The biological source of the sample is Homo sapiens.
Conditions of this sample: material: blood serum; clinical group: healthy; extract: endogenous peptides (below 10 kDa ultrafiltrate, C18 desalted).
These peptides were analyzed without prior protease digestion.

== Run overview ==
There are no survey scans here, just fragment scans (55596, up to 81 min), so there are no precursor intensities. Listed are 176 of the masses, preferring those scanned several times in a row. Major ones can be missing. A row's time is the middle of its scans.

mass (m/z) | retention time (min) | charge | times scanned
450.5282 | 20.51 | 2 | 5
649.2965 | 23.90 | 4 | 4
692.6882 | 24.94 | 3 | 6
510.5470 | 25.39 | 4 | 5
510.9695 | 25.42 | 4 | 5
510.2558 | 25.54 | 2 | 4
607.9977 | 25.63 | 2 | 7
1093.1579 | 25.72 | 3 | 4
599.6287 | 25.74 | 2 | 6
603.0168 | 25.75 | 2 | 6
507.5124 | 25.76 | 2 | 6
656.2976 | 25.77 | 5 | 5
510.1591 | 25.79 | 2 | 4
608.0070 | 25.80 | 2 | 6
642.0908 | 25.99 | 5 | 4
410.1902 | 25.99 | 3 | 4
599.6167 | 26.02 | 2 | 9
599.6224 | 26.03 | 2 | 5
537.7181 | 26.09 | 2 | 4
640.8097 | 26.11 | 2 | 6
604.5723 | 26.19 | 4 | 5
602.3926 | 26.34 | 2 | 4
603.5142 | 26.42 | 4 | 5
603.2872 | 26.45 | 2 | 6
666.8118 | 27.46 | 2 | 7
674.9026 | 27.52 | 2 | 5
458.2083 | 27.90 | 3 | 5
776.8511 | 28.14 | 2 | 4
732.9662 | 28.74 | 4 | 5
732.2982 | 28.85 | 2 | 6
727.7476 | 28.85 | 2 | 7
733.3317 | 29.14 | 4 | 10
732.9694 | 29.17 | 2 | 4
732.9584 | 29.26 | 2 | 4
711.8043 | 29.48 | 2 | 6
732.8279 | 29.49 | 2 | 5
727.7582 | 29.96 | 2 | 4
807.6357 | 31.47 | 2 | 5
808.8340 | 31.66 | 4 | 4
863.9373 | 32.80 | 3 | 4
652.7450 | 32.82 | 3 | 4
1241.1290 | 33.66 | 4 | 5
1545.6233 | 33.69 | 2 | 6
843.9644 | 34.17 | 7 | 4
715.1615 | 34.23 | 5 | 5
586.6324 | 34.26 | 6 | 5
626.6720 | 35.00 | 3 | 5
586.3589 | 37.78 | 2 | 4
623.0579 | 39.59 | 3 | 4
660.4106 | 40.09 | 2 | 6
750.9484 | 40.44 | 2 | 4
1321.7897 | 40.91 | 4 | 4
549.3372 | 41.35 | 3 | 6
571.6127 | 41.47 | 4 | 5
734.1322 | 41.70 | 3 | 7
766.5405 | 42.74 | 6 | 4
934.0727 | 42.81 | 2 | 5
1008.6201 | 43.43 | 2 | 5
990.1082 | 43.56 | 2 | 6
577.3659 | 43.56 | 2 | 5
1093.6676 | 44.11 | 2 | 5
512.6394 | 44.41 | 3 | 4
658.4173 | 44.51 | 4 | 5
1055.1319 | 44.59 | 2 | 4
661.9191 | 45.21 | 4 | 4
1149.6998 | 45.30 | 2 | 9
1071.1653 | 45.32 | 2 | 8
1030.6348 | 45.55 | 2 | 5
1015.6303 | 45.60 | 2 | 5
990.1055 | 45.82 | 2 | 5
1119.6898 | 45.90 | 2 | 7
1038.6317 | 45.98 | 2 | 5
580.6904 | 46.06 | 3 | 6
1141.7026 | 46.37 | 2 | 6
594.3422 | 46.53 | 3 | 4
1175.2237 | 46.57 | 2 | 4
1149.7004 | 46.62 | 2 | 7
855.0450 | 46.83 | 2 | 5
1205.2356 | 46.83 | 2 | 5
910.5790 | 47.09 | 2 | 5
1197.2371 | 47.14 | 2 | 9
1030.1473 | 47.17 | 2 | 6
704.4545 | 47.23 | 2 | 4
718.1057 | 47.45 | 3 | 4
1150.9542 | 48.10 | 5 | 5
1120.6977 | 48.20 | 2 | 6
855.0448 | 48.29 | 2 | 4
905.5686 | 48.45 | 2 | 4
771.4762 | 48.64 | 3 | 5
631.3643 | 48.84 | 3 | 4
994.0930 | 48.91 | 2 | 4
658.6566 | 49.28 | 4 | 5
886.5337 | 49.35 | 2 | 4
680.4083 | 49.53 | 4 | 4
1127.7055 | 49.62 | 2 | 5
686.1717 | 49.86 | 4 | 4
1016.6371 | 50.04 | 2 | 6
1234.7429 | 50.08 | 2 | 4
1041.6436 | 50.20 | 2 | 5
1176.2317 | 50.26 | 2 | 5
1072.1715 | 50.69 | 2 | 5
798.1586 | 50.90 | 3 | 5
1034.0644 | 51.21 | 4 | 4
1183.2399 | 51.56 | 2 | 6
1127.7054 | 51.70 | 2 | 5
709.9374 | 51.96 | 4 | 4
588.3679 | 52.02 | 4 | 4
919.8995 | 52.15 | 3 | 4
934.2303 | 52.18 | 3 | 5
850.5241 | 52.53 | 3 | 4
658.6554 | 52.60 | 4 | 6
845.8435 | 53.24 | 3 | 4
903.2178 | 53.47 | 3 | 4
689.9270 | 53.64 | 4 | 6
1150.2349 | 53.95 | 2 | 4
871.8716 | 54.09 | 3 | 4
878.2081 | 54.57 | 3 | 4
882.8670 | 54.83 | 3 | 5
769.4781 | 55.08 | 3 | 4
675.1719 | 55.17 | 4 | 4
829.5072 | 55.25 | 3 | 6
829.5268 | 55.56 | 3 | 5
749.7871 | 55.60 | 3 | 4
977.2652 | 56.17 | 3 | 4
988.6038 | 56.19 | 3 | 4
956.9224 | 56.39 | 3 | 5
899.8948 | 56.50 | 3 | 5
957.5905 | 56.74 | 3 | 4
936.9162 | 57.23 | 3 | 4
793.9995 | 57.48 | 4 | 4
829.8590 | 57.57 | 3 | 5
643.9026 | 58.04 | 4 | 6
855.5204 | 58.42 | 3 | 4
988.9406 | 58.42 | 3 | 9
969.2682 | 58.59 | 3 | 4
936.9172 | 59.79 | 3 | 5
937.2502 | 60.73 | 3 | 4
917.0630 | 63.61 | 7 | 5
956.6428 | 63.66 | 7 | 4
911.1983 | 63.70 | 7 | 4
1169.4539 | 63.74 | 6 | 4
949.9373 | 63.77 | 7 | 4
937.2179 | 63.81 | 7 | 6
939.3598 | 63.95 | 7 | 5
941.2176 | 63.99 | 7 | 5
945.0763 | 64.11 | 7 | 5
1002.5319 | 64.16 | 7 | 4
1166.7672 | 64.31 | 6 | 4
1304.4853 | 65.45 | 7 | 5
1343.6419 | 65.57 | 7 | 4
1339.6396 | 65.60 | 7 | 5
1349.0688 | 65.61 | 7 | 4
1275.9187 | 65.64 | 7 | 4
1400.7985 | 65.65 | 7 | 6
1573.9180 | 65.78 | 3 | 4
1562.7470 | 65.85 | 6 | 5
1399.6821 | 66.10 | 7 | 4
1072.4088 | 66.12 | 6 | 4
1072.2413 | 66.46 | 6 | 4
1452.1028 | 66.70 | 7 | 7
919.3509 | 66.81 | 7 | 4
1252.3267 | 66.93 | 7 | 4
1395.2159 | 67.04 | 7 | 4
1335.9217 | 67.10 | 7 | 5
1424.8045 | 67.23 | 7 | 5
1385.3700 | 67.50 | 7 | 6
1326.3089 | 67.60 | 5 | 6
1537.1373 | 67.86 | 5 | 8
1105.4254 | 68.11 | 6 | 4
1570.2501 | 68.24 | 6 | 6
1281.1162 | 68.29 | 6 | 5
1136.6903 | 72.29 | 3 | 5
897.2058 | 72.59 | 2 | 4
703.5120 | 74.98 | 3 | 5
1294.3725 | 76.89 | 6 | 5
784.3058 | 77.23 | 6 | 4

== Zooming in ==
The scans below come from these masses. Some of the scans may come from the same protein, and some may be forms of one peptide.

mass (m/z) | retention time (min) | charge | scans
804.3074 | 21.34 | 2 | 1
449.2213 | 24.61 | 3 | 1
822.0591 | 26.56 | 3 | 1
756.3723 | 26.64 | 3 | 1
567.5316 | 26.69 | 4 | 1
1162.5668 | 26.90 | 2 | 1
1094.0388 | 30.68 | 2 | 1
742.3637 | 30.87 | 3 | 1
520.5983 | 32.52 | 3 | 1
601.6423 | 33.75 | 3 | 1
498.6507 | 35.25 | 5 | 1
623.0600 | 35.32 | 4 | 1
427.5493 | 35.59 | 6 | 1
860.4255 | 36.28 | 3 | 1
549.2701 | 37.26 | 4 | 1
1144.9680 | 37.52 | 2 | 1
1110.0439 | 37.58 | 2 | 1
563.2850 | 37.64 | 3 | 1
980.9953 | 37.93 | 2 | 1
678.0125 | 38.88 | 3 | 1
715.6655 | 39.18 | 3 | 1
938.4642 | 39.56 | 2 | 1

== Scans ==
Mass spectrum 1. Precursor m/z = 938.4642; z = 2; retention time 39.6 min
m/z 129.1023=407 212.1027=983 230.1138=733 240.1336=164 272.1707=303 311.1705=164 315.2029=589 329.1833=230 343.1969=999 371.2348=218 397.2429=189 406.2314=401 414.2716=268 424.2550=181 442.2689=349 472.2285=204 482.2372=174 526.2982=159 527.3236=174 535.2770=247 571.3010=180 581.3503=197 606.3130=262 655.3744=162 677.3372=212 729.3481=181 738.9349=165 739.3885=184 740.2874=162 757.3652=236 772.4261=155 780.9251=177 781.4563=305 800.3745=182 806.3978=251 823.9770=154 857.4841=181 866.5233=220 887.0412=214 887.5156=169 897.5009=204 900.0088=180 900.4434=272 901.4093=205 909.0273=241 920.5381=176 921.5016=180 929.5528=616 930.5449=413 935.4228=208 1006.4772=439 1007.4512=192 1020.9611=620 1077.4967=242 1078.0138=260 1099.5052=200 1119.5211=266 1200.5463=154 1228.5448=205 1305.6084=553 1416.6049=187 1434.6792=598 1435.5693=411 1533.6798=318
Putative peptide: ASALVEGEIAEEAAEKATS 99%
From: Caveolae-associated protein 2 (CAVIN2, O95810)
What each peak is:
ion	m/z
b3-H2O	212.1027
b3	230.1138
int. AEK-H2O	311.1705
a4	315.2029
int. AEK	329.1833
b4	343.1969
y4	406.2314
a5	414.2716
b5-H2O	424.2550
b5	442.2689
y5	535.2770
b6	571.3010
y6	606.3130
y7	677.3372
b8	757.3652
y8	806.3978
y9	935.4228
y10	1006.4772
y13	1305.6084
y14	1434.6792

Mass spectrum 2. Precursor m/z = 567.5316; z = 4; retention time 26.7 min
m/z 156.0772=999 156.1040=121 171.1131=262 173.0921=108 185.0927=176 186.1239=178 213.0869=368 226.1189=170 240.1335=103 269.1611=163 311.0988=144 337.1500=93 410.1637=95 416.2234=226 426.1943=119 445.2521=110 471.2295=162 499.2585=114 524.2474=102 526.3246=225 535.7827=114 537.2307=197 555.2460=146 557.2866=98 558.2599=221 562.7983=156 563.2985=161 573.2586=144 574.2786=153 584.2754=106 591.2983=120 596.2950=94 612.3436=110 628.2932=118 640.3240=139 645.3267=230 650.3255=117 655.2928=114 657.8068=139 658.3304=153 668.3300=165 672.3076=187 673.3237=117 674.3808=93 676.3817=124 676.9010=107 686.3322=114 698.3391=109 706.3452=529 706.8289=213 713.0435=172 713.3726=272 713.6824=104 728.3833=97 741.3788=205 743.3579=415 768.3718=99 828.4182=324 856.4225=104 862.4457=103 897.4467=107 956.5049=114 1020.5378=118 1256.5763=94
Putative peptide: AVEGKEELPDENKSLEETLH 99%
From: Caveolae-associated protein 2 (CAVIN2, O95810)
What each peak is:
ion	m/z
y1	156.0772
b2	171.1131
y2	269.1611
y12(3+)	471.2295
y9(2+)	535.7827
y10-H2O(2+)	591.2983
y5	628.2932
y11(2+)	657.8068
y12(2+)	706.3452
y6	741.3788
b7	743.3579
y7	828.4182
y8	956.5049

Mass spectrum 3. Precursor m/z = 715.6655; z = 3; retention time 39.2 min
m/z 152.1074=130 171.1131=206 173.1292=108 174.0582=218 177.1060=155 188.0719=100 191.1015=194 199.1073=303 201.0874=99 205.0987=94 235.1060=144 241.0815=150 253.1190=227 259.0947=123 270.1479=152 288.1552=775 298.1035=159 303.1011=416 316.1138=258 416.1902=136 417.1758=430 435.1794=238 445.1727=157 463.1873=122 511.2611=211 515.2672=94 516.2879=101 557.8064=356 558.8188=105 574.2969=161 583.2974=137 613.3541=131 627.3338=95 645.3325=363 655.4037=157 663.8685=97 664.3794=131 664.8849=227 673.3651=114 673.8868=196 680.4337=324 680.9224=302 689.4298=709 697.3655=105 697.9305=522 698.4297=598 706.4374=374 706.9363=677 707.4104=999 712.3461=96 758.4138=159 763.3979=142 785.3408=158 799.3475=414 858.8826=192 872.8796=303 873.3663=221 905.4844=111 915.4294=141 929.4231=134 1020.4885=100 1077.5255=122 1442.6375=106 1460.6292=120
Putative peptide: [Acetyl]-MEIKEEGASEEGQHFLPTA 90%
From: Inositol polyphosphate 4-phosphatase type II (INPP4B, O15327)
What each peak is:
ion	m/z
b1	174.0582
y2	191.1015
y3-H2O	270.1479
y3	288.1552
int. EEG-H2O	298.1035
b2	303.1011
int. EEG	316.1138
b3	416.1902
b6-NH3	785.3408
b14(2+)	799.3475
b15(2+)	872.8796
b16(2+)	929.4231
b13-H2O	1442.6375
b13	1460.6292

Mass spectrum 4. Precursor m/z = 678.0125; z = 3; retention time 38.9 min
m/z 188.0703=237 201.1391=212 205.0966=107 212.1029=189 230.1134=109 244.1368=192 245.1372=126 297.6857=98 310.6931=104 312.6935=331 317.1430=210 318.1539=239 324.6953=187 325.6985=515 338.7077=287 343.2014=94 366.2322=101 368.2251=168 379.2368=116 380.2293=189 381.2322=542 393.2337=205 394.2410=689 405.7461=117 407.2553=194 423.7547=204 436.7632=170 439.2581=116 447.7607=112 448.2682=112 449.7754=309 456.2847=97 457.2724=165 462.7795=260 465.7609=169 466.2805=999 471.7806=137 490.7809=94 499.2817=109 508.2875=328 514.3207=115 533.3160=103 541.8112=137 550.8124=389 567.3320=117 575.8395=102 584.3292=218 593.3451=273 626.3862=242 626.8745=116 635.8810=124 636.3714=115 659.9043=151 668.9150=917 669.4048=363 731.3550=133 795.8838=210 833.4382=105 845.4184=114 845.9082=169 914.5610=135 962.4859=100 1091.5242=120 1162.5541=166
Against scan 1, the neutral mass is about 156.10 Da heavier. Recurring here: that scan's b3 and b4. Moved by the same mass: scan 1's y7 to 833.4382 (y8 here), y8 to 962.4859 (y9 here), y9 to 1091.5242 (y10 here), y10 to 1162.5541 (y11 here).
Putative peptide: ASALVEGEIAEEAAEKATSR 90%
From: Caveolae-associated protein 2 (CAVIN2, O95810)
What each peak is:
ion	m/z
b3-H2O	212.1029
b3	230.1134
y2-H2O	244.1368
b4	343.2014
y14(2+)	731.3550
y15(2+)	795.8838
y8	833.4382
y16(2+)	845.4184
y9	962.4859
y10	1091.5242
y11	1162.5541

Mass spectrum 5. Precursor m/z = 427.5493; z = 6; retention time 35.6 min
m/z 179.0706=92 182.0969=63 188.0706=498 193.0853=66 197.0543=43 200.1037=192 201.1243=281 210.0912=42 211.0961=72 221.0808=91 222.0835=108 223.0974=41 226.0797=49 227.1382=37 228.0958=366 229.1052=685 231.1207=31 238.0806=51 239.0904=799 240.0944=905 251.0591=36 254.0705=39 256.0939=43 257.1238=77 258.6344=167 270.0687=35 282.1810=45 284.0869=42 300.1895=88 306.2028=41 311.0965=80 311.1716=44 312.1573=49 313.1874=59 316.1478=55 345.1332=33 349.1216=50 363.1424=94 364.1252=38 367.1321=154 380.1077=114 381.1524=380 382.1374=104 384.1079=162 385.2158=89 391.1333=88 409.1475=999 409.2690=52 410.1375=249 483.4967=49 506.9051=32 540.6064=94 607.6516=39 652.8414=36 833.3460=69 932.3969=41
Putative peptide: AQINQGESITHALKHVSDDMKTH 90%
From: Adenylyl cyclase-associated protein 1 (CAP1, Q01518)
What each peak is:
ion	m/z
b2	200.1037
y2	257.1238
y4(2+)	258.6344
b3	313.1874
y5(2+)	316.1478
y3	385.2158
y14(3+)	540.6064
y7	833.3460

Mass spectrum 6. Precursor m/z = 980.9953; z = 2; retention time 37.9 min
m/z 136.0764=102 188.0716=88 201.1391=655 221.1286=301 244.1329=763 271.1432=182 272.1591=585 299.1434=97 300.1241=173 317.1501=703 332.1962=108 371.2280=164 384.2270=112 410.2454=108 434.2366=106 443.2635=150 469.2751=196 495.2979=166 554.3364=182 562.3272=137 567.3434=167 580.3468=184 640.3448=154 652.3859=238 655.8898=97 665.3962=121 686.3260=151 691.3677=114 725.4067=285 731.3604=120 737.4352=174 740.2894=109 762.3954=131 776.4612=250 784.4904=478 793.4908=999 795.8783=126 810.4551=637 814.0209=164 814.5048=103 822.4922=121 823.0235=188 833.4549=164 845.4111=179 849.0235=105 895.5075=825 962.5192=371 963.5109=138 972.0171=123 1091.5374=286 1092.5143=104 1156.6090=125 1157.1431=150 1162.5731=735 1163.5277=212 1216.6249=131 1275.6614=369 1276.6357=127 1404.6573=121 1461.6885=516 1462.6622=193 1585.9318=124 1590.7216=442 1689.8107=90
Compared with scan 4, this peptide measures about 71.04 Da lighter. Shared peaks include that scan's y8, y10, y11, y14(2+), y15(2+) and y16(2+). Shifted by that mass: that scan's b4 to 272.1591 (b3 here).
Putative peptide: SALVEGEIAEEAAEKATSR 99%
From: Caveolae-associated protein 2 (CAVIN2, O95810)
What each peak is:
ion	m/z
b3	272.1591
b4	371.2280
y4	434.2366
y5	562.3272
b7	686.3260
y6	691.3677
y14(2+)	731.3604
y7	762.3954
y15(2+)	795.8783
y8	833.4549
y16(2+)	845.4111
y10	1091.5374
y11	1162.5731
y12	1275.6614
y14	1461.6885
y15	1590.7216
y16	1689.8107

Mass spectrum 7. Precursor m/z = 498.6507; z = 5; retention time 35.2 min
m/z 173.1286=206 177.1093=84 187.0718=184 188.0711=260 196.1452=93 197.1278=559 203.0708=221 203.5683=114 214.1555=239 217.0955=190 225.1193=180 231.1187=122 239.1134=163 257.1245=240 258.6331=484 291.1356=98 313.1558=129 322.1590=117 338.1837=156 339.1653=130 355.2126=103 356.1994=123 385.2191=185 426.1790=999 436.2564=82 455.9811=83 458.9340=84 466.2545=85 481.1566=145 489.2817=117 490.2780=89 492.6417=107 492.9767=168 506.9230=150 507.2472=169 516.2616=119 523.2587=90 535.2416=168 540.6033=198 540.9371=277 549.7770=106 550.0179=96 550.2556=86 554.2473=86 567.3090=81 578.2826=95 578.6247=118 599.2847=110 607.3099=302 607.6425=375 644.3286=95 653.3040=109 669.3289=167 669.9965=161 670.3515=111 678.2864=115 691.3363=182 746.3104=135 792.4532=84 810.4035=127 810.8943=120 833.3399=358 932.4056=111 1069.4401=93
Relative to scan 5, this peptide measures about 71.04 Da lighter. The peaks in common include that scan's y2, y3, y4(2+), y7 and y14(3+).
Putative peptide: QINQGESITHALKHVSDDMKTH 99%
From: Adenylyl cyclase-associated protein 1 (CAP1, Q01518)
What each peak is:
ion	m/z
a2	214.1555
b2-NH3	225.1193
y2-H2O	239.1134
y2	257.1245
y4(2+)	258.6331
b3-H2O	338.1837
b3-NH3	339.1653
b3	356.1994
y3	385.2191
y13(3+)	506.9230
y4	516.2616
b5-H2O	523.2587
y9(2+)	535.2416
y14(3+)	540.6033
y14(3+) 13C	540.9371
y10(2+)	599.2847
y16(3+)	607.3099
y16(3+) 13C	607.6425
y18(3+)	669.3289
y12(2+)	691.3363
y6	746.3104
y14(2+)	810.4035
y7	833.3399
y8	932.4056

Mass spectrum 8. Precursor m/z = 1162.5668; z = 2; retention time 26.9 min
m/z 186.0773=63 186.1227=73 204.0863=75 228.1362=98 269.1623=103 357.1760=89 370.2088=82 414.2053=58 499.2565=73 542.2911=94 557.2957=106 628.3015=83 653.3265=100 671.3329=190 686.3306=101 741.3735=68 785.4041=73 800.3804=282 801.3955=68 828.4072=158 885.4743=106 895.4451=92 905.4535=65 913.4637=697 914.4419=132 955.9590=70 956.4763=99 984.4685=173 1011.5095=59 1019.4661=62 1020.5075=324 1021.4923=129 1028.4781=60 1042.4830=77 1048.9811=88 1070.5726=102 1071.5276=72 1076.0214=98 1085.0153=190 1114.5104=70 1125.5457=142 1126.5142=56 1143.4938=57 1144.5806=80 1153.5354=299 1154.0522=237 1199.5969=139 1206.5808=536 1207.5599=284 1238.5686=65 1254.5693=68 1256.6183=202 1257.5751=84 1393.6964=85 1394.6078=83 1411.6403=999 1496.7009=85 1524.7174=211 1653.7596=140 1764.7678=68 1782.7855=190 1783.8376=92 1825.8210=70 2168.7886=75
Relative to scan 2, this peptide measures about 57.02 Da heavier. The peaks in common include that scan's y2, y5, y6 and y7. Moved by the same mass: scan 2's b2 to 228.1362 (b3 here), b7 to 800.3804 (b8 here).
Putative peptide: GAVEGKEELPDENKSLEETLH 99%
From: Caveolae-associated protein 2 (CAVIN2, O95810)
What each peak is:
ion	m/z
b3	228.1362
y2	269.1623
b4	357.1760
y3	370.2088
b5	414.2053
y4	499.2565
b6	542.2911
y5	628.3015
b7-H2O	653.3265
b7	671.3329
y6	741.3735
b8	800.3804
y7	828.4072
b9-H2O	895.4451
b9	913.4637
y16(2+)	955.9590
y17(2+)	984.4685
b19-H2O(2+)	1019.4661
b19(2+)	1028.4781
b20-H2O(2+)	1076.0214
b20(2+)	1085.0153
b11	1125.5457
precursor-NH3(2+)	1154.0522
y10	1199.5969
b12	1254.5693
b14	1496.7009

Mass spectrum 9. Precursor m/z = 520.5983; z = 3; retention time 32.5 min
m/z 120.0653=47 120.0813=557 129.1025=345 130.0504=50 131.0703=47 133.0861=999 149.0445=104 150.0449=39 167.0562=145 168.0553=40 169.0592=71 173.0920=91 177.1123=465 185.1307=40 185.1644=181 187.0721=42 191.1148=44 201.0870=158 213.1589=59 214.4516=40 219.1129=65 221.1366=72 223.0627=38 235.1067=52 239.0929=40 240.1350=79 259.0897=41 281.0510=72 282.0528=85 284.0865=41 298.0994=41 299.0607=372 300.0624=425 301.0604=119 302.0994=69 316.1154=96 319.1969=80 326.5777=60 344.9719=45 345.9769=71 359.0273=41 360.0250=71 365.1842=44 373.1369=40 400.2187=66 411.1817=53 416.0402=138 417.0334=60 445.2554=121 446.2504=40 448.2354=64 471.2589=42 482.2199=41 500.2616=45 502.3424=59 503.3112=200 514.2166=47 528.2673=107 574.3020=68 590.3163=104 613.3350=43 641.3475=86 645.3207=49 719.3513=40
Putative peptide: LVEGEIAEEAAEKAT 90%
From: Caveolae-associated protein 2 (CAVIN2, O95810)
What each peak is:
ion	m/z
y1	120.0653
y2-H2O	173.0920
a2	185.1644
b2	213.1589
y3	319.1969
y4	448.2354
b5	528.2673
y6	590.3163
b6	641.3475
y7	719.3513

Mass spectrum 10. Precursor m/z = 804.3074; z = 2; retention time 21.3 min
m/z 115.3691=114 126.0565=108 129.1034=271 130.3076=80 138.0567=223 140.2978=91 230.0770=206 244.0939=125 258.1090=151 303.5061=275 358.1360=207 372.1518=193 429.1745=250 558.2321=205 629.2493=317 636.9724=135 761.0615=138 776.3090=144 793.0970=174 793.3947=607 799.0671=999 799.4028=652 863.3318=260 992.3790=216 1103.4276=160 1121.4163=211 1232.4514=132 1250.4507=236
Putative peptide: NDQEEESFAEGHSE 99%
From: Caveolae-associated protein 2 (CAVIN2, O95810)
What each peak is:
ion	m/z
b2	230.0770
int. AEG	258.1090
b3	358.1360
y3	372.1518
y4	429.1745
y6	629.2493
y7	776.3090
y9	992.3790
y10-H2O	1103.4276
y10	1121.4163
y11-H2O	1232.4514

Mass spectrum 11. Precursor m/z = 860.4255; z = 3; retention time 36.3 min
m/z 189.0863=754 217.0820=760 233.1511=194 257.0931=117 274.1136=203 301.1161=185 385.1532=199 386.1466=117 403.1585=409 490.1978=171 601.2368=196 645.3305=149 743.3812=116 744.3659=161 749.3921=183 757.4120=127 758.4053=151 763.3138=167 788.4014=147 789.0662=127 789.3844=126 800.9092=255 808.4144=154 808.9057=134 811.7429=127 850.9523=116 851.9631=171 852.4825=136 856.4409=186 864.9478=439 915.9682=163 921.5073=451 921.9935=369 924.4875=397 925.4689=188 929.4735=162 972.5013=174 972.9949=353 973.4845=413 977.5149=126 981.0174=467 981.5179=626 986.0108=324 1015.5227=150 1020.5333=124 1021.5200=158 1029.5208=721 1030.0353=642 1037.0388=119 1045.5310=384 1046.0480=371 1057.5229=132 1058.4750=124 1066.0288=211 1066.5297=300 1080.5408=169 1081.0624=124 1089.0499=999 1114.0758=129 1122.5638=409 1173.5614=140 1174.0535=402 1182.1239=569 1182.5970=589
Putative peptide: SEWSELQSQERSEQKKSEGLIT 90%
From: Tyrosine-protein phosphatase non-receptor type 12 (PTPN12, Q05209)
What each peak is:
ion	m/z
a2	189.0863
b2	217.0820
y2	233.1511
b3-H2O	385.1532
b3	403.1585
b4	490.1978
b5-H2O	601.2368
y20(3+)	788.4014
y14-NH3(2+)	808.4144
y16-NH3(2+)	915.9682
y16(2+)	924.4875
y17-NH3(2+)	972.5013
y17-NH3(2+) 13C	972.9949
y17(2+)	981.0174
y17(2+) 13C	981.5179
y18-NH3(2+)	1037.0388
y18(2+)	1045.5310
y19-NH3(2+)	1080.5408
y19(2+)	1089.0499
y20-NH3(2+)	1173.5614
b20(2+)	1174.0535

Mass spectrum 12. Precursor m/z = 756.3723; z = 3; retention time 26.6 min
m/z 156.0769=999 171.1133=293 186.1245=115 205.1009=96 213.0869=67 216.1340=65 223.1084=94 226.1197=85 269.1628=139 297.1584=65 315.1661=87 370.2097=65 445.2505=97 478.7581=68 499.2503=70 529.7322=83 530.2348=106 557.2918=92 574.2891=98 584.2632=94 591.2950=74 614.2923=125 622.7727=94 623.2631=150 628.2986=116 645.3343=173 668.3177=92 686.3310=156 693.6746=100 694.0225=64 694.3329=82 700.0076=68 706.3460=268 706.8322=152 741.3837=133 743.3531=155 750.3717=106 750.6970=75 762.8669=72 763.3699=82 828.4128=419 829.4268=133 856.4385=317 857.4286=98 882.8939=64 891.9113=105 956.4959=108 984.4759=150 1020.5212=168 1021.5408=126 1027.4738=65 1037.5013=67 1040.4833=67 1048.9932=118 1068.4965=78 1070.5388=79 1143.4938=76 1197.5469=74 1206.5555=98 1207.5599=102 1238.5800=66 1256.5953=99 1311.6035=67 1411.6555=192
The same neutral mass as scan 2, at another charge and at about the same time. Shared peaks include that scan's b7, y1, y2, y5, y6, y7, y8 and y12(2+).
Putative peptide: AVEGKEELPDENKSLEETLH 99%
From: Caveolae-associated protein 2 (CAVIN2, O95810)
What each peak is:
ion	m/z
y1	156.0769
b2	171.1133
int. GK	186.1245
int. PD	213.0869
int. KS	216.1340
y2	269.1628
int. EGK	315.1661
y3	370.2097
y8(2+)	478.7581
y4	499.2503
int. PDENK	584.2632
y10-H2O(2+)	591.2950
y5	628.2986
y12(2+)	706.3460
y6	741.3837
b7	743.3531
precursor-H2O(3+)	750.3717
precursor-NH3(3+)	750.6970
y13(2+)	762.8669
y13(2+) 13C	763.3699
y7	828.4128
b8	856.4385
y15(2+)	891.9113
y8	956.4959
y17(2+)	984.4759
y18-NH3(2+)	1040.4833
y18(2+)	1048.9932
y9	1070.5388
b11	1197.5469
b12	1311.6035
y12	1411.6555

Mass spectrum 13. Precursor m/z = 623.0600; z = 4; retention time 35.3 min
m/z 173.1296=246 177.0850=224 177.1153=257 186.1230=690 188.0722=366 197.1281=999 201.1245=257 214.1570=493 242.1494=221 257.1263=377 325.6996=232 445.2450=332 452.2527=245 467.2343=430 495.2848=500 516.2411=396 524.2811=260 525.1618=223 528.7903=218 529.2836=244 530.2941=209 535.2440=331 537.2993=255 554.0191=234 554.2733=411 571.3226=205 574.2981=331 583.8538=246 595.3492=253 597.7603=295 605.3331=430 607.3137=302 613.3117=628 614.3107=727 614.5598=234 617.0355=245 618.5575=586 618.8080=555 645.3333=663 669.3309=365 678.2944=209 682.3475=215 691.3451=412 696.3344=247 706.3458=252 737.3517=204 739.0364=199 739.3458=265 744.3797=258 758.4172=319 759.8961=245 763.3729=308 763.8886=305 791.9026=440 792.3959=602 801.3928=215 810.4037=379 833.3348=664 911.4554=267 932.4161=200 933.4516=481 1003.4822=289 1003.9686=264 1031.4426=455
The same neutral mass as scan 7, at another charge and at about the same time. Recurring here: scan 7's y2, y7, y8, y9(2+), y12(2+), y14(2+), y16(3+) and y18(3+).
Putative peptide: QINQGESITHALKHVSDDMKTH 90%
From: Adenylyl cyclase-associated protein 1 (CAP1, Q01518)
What each peak is:
ion	m/z
a2	214.1570
b2	242.1494
y2	257.1263
y9(2+)	535.2440
y16(3+)	607.3137
precursor-H2O(4+)	618.5575
precursor-NH3(4+)	618.8080
y18(3+)	669.3309
y12-H2O(2+)	682.3475
y12(2+)	691.3451
b7-H2O	739.3458
y14-H2O(2+)	801.3928
y14(2+)	810.4037
y7	833.3348
y8	932.4161
y18(2+)	1003.4822

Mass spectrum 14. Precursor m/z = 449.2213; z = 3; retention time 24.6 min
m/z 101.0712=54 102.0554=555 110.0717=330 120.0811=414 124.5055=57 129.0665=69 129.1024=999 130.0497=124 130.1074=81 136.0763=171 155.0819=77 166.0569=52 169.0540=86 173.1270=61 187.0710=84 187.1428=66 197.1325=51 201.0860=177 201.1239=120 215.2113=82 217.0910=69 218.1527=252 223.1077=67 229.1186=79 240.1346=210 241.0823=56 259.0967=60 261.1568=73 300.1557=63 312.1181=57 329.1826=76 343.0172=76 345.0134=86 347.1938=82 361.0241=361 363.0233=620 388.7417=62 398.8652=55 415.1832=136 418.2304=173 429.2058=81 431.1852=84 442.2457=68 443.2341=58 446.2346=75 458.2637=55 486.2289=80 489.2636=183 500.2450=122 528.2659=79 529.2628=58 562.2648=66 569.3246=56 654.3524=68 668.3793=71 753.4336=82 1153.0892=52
Putative peptide: VEGEIAEEAAEKA 99%
From: Caveolae-associated protein 2 (CAVIN2, O95810)
What each peak is:
ion	m/z
immonium E	102.0554
a2	201.1239
y2	218.1527
b2	229.1186
y3-H2O	329.1826
y3	347.1938
b4	415.1832
y4	418.2304
y5	489.2636
b5	528.2659

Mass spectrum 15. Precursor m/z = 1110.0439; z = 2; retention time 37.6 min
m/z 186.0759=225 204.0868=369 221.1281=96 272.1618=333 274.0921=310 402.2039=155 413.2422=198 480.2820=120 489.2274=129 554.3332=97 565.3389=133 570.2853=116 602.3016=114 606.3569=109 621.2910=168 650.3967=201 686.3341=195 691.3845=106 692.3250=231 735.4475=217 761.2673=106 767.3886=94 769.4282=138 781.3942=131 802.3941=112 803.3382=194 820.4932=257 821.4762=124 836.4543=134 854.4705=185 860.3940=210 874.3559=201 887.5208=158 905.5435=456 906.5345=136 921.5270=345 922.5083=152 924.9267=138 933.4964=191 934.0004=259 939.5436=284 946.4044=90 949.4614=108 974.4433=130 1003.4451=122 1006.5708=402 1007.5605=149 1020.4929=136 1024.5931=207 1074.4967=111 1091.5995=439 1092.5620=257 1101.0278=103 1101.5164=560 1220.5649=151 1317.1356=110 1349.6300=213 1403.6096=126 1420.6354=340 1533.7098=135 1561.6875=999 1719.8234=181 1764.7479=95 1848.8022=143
Relative to scan 6, the neutral mass is about 258.10 Da heavier. The peaks in common include scan 6's b3 and b7. Shifted by that mass, divided by the ion's charge: scan 6's y4 to 692.3250 (y7 here), y6 to 949.4614 (y9 here), y7 to 1020.4929 (y10 here), y10 to 1349.6300 (y13 here), y14(2+) to 860.3940 (y17(2+) here).
Putative peptide: SALVEGEIAEEAAEKATSRGSN 90%
From: Caveolae-associated protein 2 (CAVIN2, O95810)
What each peak is:
ion	m/z
b3	272.1618
int. TSRG	402.2039
y6	621.2910
b7	686.3341
y7	692.3250
y15(2+)	767.3886
b8-H2O	781.3942
y17(2+)	860.3940
y18(2+)	924.9267
y9	949.4614
y19(2+)	974.4433
y10	1020.4929
y11-NH3	1074.4967
precursor-H2O(2+)	1101.0278
precursor-NH3(2+)	1101.5164
y12	1220.5649
y13	1349.6300
y14-NH3	1403.6096
y14	1420.6354
y17	1719.8234

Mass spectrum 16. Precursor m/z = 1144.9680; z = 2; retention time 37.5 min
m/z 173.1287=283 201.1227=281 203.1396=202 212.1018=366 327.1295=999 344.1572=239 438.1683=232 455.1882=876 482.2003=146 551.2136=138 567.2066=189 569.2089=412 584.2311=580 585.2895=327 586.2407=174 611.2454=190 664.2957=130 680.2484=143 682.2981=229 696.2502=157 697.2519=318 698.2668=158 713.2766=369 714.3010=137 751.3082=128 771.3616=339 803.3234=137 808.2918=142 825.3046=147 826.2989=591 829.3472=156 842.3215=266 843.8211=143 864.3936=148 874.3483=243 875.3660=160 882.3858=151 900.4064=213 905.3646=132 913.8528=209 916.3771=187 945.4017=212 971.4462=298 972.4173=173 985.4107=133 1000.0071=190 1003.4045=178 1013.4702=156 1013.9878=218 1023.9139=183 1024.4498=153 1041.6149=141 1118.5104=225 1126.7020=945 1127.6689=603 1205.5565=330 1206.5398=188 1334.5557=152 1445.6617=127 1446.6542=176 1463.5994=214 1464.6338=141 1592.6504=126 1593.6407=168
Putative peptide: [Gln->pyro-Glu]-QMPNDQEEESFAEGHSEASLA 99%
From: Caveolae-associated protein 2 (CAVIN2, O95810)
What each peak is:
ion	m/z
y2	203.1396
int. PND	327.1295
int. PNDQ	455.1882
b5	569.2089
int. PNDQE	584.2311
b6	697.2519
int. PNDQEE	713.2766
y8	771.3616
b7-H2O	808.2918
b7	826.2989
y9-H2O	882.3858
y9	900.4064
y10	971.4462
y19(2+)	1023.9139
y11	1118.5104
y12	1205.5565
y14	1463.5994
y15	1592.6504
y15 13C	1593.6407

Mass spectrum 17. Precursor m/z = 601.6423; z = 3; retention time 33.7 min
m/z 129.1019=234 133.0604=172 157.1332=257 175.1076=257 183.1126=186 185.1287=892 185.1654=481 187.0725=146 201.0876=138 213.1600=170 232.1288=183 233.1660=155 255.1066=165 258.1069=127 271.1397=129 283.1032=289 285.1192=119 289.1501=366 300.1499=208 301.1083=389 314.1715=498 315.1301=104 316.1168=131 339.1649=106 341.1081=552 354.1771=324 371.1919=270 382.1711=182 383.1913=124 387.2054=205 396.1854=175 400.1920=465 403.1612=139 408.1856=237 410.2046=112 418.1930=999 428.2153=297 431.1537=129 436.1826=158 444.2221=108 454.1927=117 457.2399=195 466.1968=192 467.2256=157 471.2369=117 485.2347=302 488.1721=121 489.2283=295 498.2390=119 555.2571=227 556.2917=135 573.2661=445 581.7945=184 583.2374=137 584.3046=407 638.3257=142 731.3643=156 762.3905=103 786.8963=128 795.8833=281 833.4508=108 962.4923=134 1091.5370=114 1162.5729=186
Relative to scan 6, this peptide measures about 158.07 Da lighter. The peaks in common include scan 6's y8, y10, y11, y14(2+) and y15(2+). Shifted by that mass: that scan's b4 to 213.1600 (b2 here).
Putative peptide: LVEGEIAEEAAEKATSR 90%
From: Caveolae-associated protein 2 (CAVIN2, O95810)
What each peak is:
ion	m/z
a2	185.1654
b2	213.1600
y11(2+)	581.7945
y12(2+)	638.3257
y14(2+)	731.3643
b15-H2O(2+)	762.3905
y15(2+)	795.8833
y8	833.4508
y9	962.4923
y10	1091.5370
y11	1162.5729

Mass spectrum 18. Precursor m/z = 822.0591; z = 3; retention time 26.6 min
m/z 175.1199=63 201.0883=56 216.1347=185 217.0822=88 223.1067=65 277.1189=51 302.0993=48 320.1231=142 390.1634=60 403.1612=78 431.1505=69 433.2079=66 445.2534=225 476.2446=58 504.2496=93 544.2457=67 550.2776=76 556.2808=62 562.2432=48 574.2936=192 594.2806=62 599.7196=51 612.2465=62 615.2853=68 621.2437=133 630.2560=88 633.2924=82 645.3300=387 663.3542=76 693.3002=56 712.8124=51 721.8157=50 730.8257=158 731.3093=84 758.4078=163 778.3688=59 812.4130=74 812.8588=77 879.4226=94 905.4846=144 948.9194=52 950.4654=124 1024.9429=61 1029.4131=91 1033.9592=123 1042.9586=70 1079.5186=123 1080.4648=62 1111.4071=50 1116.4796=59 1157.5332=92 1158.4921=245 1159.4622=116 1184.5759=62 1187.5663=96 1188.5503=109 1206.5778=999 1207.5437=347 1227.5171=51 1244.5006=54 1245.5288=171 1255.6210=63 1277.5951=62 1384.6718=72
Putative peptide: SDKREQISENPTEATDIGFGNR 90%
From: Tyrosine-protein phosphatase non-receptor type 12 (PTPN12, Q05209)
What each peak is:
ion	m/z
y1	175.1199
y5	550.2776
b10(2+)	594.2806
y6	663.3542
y7	778.3688
y8	879.4226
y9	950.4654
y10	1079.5186
b10	1187.5663
y12	1277.5951

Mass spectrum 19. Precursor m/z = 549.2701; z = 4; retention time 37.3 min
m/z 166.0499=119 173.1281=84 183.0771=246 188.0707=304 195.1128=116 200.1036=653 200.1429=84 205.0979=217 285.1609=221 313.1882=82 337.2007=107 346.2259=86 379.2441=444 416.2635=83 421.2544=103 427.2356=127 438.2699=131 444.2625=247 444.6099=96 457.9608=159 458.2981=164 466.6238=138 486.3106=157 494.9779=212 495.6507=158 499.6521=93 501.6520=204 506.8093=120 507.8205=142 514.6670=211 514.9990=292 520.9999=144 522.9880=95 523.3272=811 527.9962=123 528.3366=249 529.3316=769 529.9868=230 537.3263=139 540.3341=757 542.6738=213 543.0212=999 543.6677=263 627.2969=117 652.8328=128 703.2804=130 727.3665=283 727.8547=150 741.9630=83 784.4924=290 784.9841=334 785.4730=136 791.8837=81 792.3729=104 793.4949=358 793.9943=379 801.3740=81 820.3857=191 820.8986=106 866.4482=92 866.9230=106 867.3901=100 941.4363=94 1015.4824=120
Putative peptide: AQINQGESITHALKHVSDDM 90%
From: Adenylyl cyclase-associated protein 1 (CAP1, Q01518)
What each peak is:
ion	m/z
b2-NH3	183.0771
b2	200.1036
b3	313.1882
b4	427.2356
y11(2+)	627.2969
y6	703.2804
y13(2+)	727.3665
y14(2+)	791.8837
y15(2+)	820.3857
y17(2+)	941.4363
y9	1015.4824

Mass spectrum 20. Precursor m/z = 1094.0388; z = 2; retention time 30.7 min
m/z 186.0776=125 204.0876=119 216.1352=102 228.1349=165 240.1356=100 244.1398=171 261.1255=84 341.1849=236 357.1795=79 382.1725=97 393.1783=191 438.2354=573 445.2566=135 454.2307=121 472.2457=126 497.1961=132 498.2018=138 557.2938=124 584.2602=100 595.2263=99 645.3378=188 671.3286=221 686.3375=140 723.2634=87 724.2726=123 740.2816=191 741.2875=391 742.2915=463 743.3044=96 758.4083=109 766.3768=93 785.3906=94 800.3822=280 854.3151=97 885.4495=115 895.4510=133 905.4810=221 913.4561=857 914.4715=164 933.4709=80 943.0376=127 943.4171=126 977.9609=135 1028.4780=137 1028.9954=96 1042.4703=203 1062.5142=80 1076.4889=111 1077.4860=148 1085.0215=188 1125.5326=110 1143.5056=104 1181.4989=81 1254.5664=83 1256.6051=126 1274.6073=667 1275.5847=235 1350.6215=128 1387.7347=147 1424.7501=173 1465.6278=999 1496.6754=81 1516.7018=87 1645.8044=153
Compared with scan 8, the neutral mass is about 137.06 Da lighter. Shared peaks include that scan's b3, b4, b7, b8, b9, b11, b12 and b19(2+).
Putative peptide: GAVEGKEELPDENKSLEETL 99%
From: Caveolae-associated protein 2 (CAVIN2, O95810)
What each peak is:
ion	m/z
b3	228.1349
b4	357.1795
int. PDENK	584.2602
b7	671.3286
b8	800.3822
b9-H2O	895.4510
b9	913.4561
y8	933.4709
b18(2+)	977.9609
b19(2+)	1028.4780
y9	1062.5142
precursor-H2O(2+)	1085.0215
b11	1125.5326
b12	1254.5664
y11-H2O	1256.6051
y11	1274.6073
b13-H2O	1350.6215
y13	1516.7018
y14	1645.8044

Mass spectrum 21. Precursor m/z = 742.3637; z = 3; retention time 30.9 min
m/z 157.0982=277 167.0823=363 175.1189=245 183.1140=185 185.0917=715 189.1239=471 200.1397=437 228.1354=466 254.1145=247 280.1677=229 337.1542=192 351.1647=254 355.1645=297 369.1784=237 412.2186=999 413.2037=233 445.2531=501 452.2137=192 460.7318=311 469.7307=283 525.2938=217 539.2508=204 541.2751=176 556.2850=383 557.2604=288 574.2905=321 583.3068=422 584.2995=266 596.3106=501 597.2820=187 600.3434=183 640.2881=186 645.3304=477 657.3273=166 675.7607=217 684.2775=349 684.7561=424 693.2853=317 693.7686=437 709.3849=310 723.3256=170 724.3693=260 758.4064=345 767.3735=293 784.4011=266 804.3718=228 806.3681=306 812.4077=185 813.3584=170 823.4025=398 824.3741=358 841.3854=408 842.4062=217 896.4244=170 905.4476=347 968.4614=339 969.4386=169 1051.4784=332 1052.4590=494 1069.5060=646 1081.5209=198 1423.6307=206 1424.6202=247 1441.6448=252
Putative peptide: QEKPSSPSPMPSSTPSPSLNLG 90%
From: Caveolae-associated protein 2 (CAVIN2, O95810)
What each peak is:
ion	m/z
b3-NH3(2+)	185.0917
y2	189.1239
b3-NH3	369.1784
int. PSLN	412.2186
b9-H2O(2+)	460.7318
b9(2+)	469.7307
int. PSSTPS	557.2604
y6-NH3	583.3068
int. PSPSLN	596.3106
y6	600.3434
b6-NH3	640.2881
b6	657.3273
b16-H2O(2+)	804.3718
b8-H2O	823.4025
b8-NH3	824.3741
b18-H2O(2+)	896.4244
b10-H2O	1051.4784
b10-NH3	1052.4590
b10	1069.5060
b14-H2O	1423.6307
b14-NH3	1424.6202
b14	1441.6448

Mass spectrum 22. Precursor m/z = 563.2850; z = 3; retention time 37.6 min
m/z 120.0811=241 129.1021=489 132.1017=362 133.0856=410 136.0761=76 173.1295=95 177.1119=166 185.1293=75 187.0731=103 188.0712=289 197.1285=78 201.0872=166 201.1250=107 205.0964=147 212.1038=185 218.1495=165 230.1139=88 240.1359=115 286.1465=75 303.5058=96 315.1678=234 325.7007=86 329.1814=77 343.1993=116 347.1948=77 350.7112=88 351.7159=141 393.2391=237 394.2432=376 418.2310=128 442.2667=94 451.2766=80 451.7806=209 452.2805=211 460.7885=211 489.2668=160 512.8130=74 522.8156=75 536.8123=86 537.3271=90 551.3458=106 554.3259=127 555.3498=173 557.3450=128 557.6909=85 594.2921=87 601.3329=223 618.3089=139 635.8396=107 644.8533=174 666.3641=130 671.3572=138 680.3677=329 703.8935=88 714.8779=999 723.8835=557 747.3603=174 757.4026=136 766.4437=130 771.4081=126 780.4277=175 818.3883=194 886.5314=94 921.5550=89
Relative to scan 1, this peptide measures about 188.08 Da lighter. The peaks in common include scan 1's b3, b4 and b5. Shifted by that mass: scan 1's y4 to 218.1495 (y2 here), y5 to 347.1948 (y3 here), y6 to 418.2310 (y4 here), y7 to 489.2668 (y5 here), y8 to 618.3089 (y6 here).
Putative peptide: ASALVEGEIAEEAAEKA 99%
From: Caveolae-associated protein 2 (CAVIN2, O95810)
What each peak is:
ion	m/z
y2-NH3	201.1250
b3-H2O	212.1038
y2	218.1495
b3	230.1139
y3-H2O	329.1814
b4	343.1993
y3	347.1948
y4	418.2310
b5	442.2667
y5	489.2668
y6	618.3089
y7	747.3603
y8	818.3883

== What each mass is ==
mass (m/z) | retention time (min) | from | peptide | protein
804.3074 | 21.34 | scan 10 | NDQEEESFAEGHSE | CAVIN2
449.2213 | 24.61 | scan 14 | VEGEIAEEAAEKA | CAVIN2
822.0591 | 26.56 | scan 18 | SDKREQISENPTEATDIGFGNR | PTPN12
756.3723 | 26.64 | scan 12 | AVEGKEELPDENKSLEETLH | CAVIN2
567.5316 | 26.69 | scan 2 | AVEGKEELPDENKSLEETLH | CAVIN2
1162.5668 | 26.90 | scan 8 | GAVEGKEELPDENKSLEETLH | CAVIN2
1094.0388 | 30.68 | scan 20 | GAVEGKEELPDENKSLEETL | CAVIN2
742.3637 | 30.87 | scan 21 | QEKPSSPSPMPSSTPSPSLNLG | CAVIN2
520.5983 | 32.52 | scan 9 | LVEGEIAEEAAEKAT | CAVIN2
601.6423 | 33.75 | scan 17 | LVEGEIAEEAAEKATSR | CAVIN2
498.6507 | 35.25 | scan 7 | QINQGESITHALKHVSDDMKTH | CAP1
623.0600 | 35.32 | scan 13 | QINQGESITHALKHVSDDMKTH | CAP1
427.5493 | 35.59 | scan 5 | AQINQGESITHALKHVSDDMKTH | CAP1
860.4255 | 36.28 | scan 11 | SEWSELQSQERSEQKKSEGLIT | PTPN12
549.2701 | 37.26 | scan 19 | AQINQGESITHALKHVSDDM | CAP1
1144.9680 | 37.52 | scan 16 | [Gln->pyro-Glu]-QMPNDQEEESFAEGHSEASLA | CAVIN2
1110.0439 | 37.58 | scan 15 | SALVEGEIAEEAAEKATSRGSN | CAVIN2
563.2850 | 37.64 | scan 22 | ASALVEGEIAEEAAEKA | CAVIN2
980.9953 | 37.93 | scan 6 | SALVEGEIAEEAAEKATSR | CAVIN2
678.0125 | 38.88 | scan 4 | ASALVEGEIAEEAAEKATSR | CAVIN2
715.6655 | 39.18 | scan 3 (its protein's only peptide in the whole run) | [Acetyl]-MEIKEEGASEEGQHFLPTA | INPP4B (rests on one peptide)
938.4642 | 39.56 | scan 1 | ASALVEGEIAEEAAEKATS | CAVIN2

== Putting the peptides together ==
- Scans 1, 2, 4, 6, 8, 9, 10, 12, 14, 15, 16, 17, 20, 21 and 22: 14 peptides of Caveolae-associated protein 2 (CAVIN2, O95810). These scans cover residues 20-41, 178-198 and 323-365 of its 425 residues.
- Scans 5, 7, 13 and 19: 3 peptides of Adenylyl cyclase-associated protein 1 (CAP1, Q01518). These scans cover residues 259-281 of its 475 residues.
- Scans 11 and 18: 2 peptides of Tyrosine-protein phosphatase non-receptor type 12 (PTPN12, Q05209). These scans cover residues 697-718 and 744-765 of its 780 residues.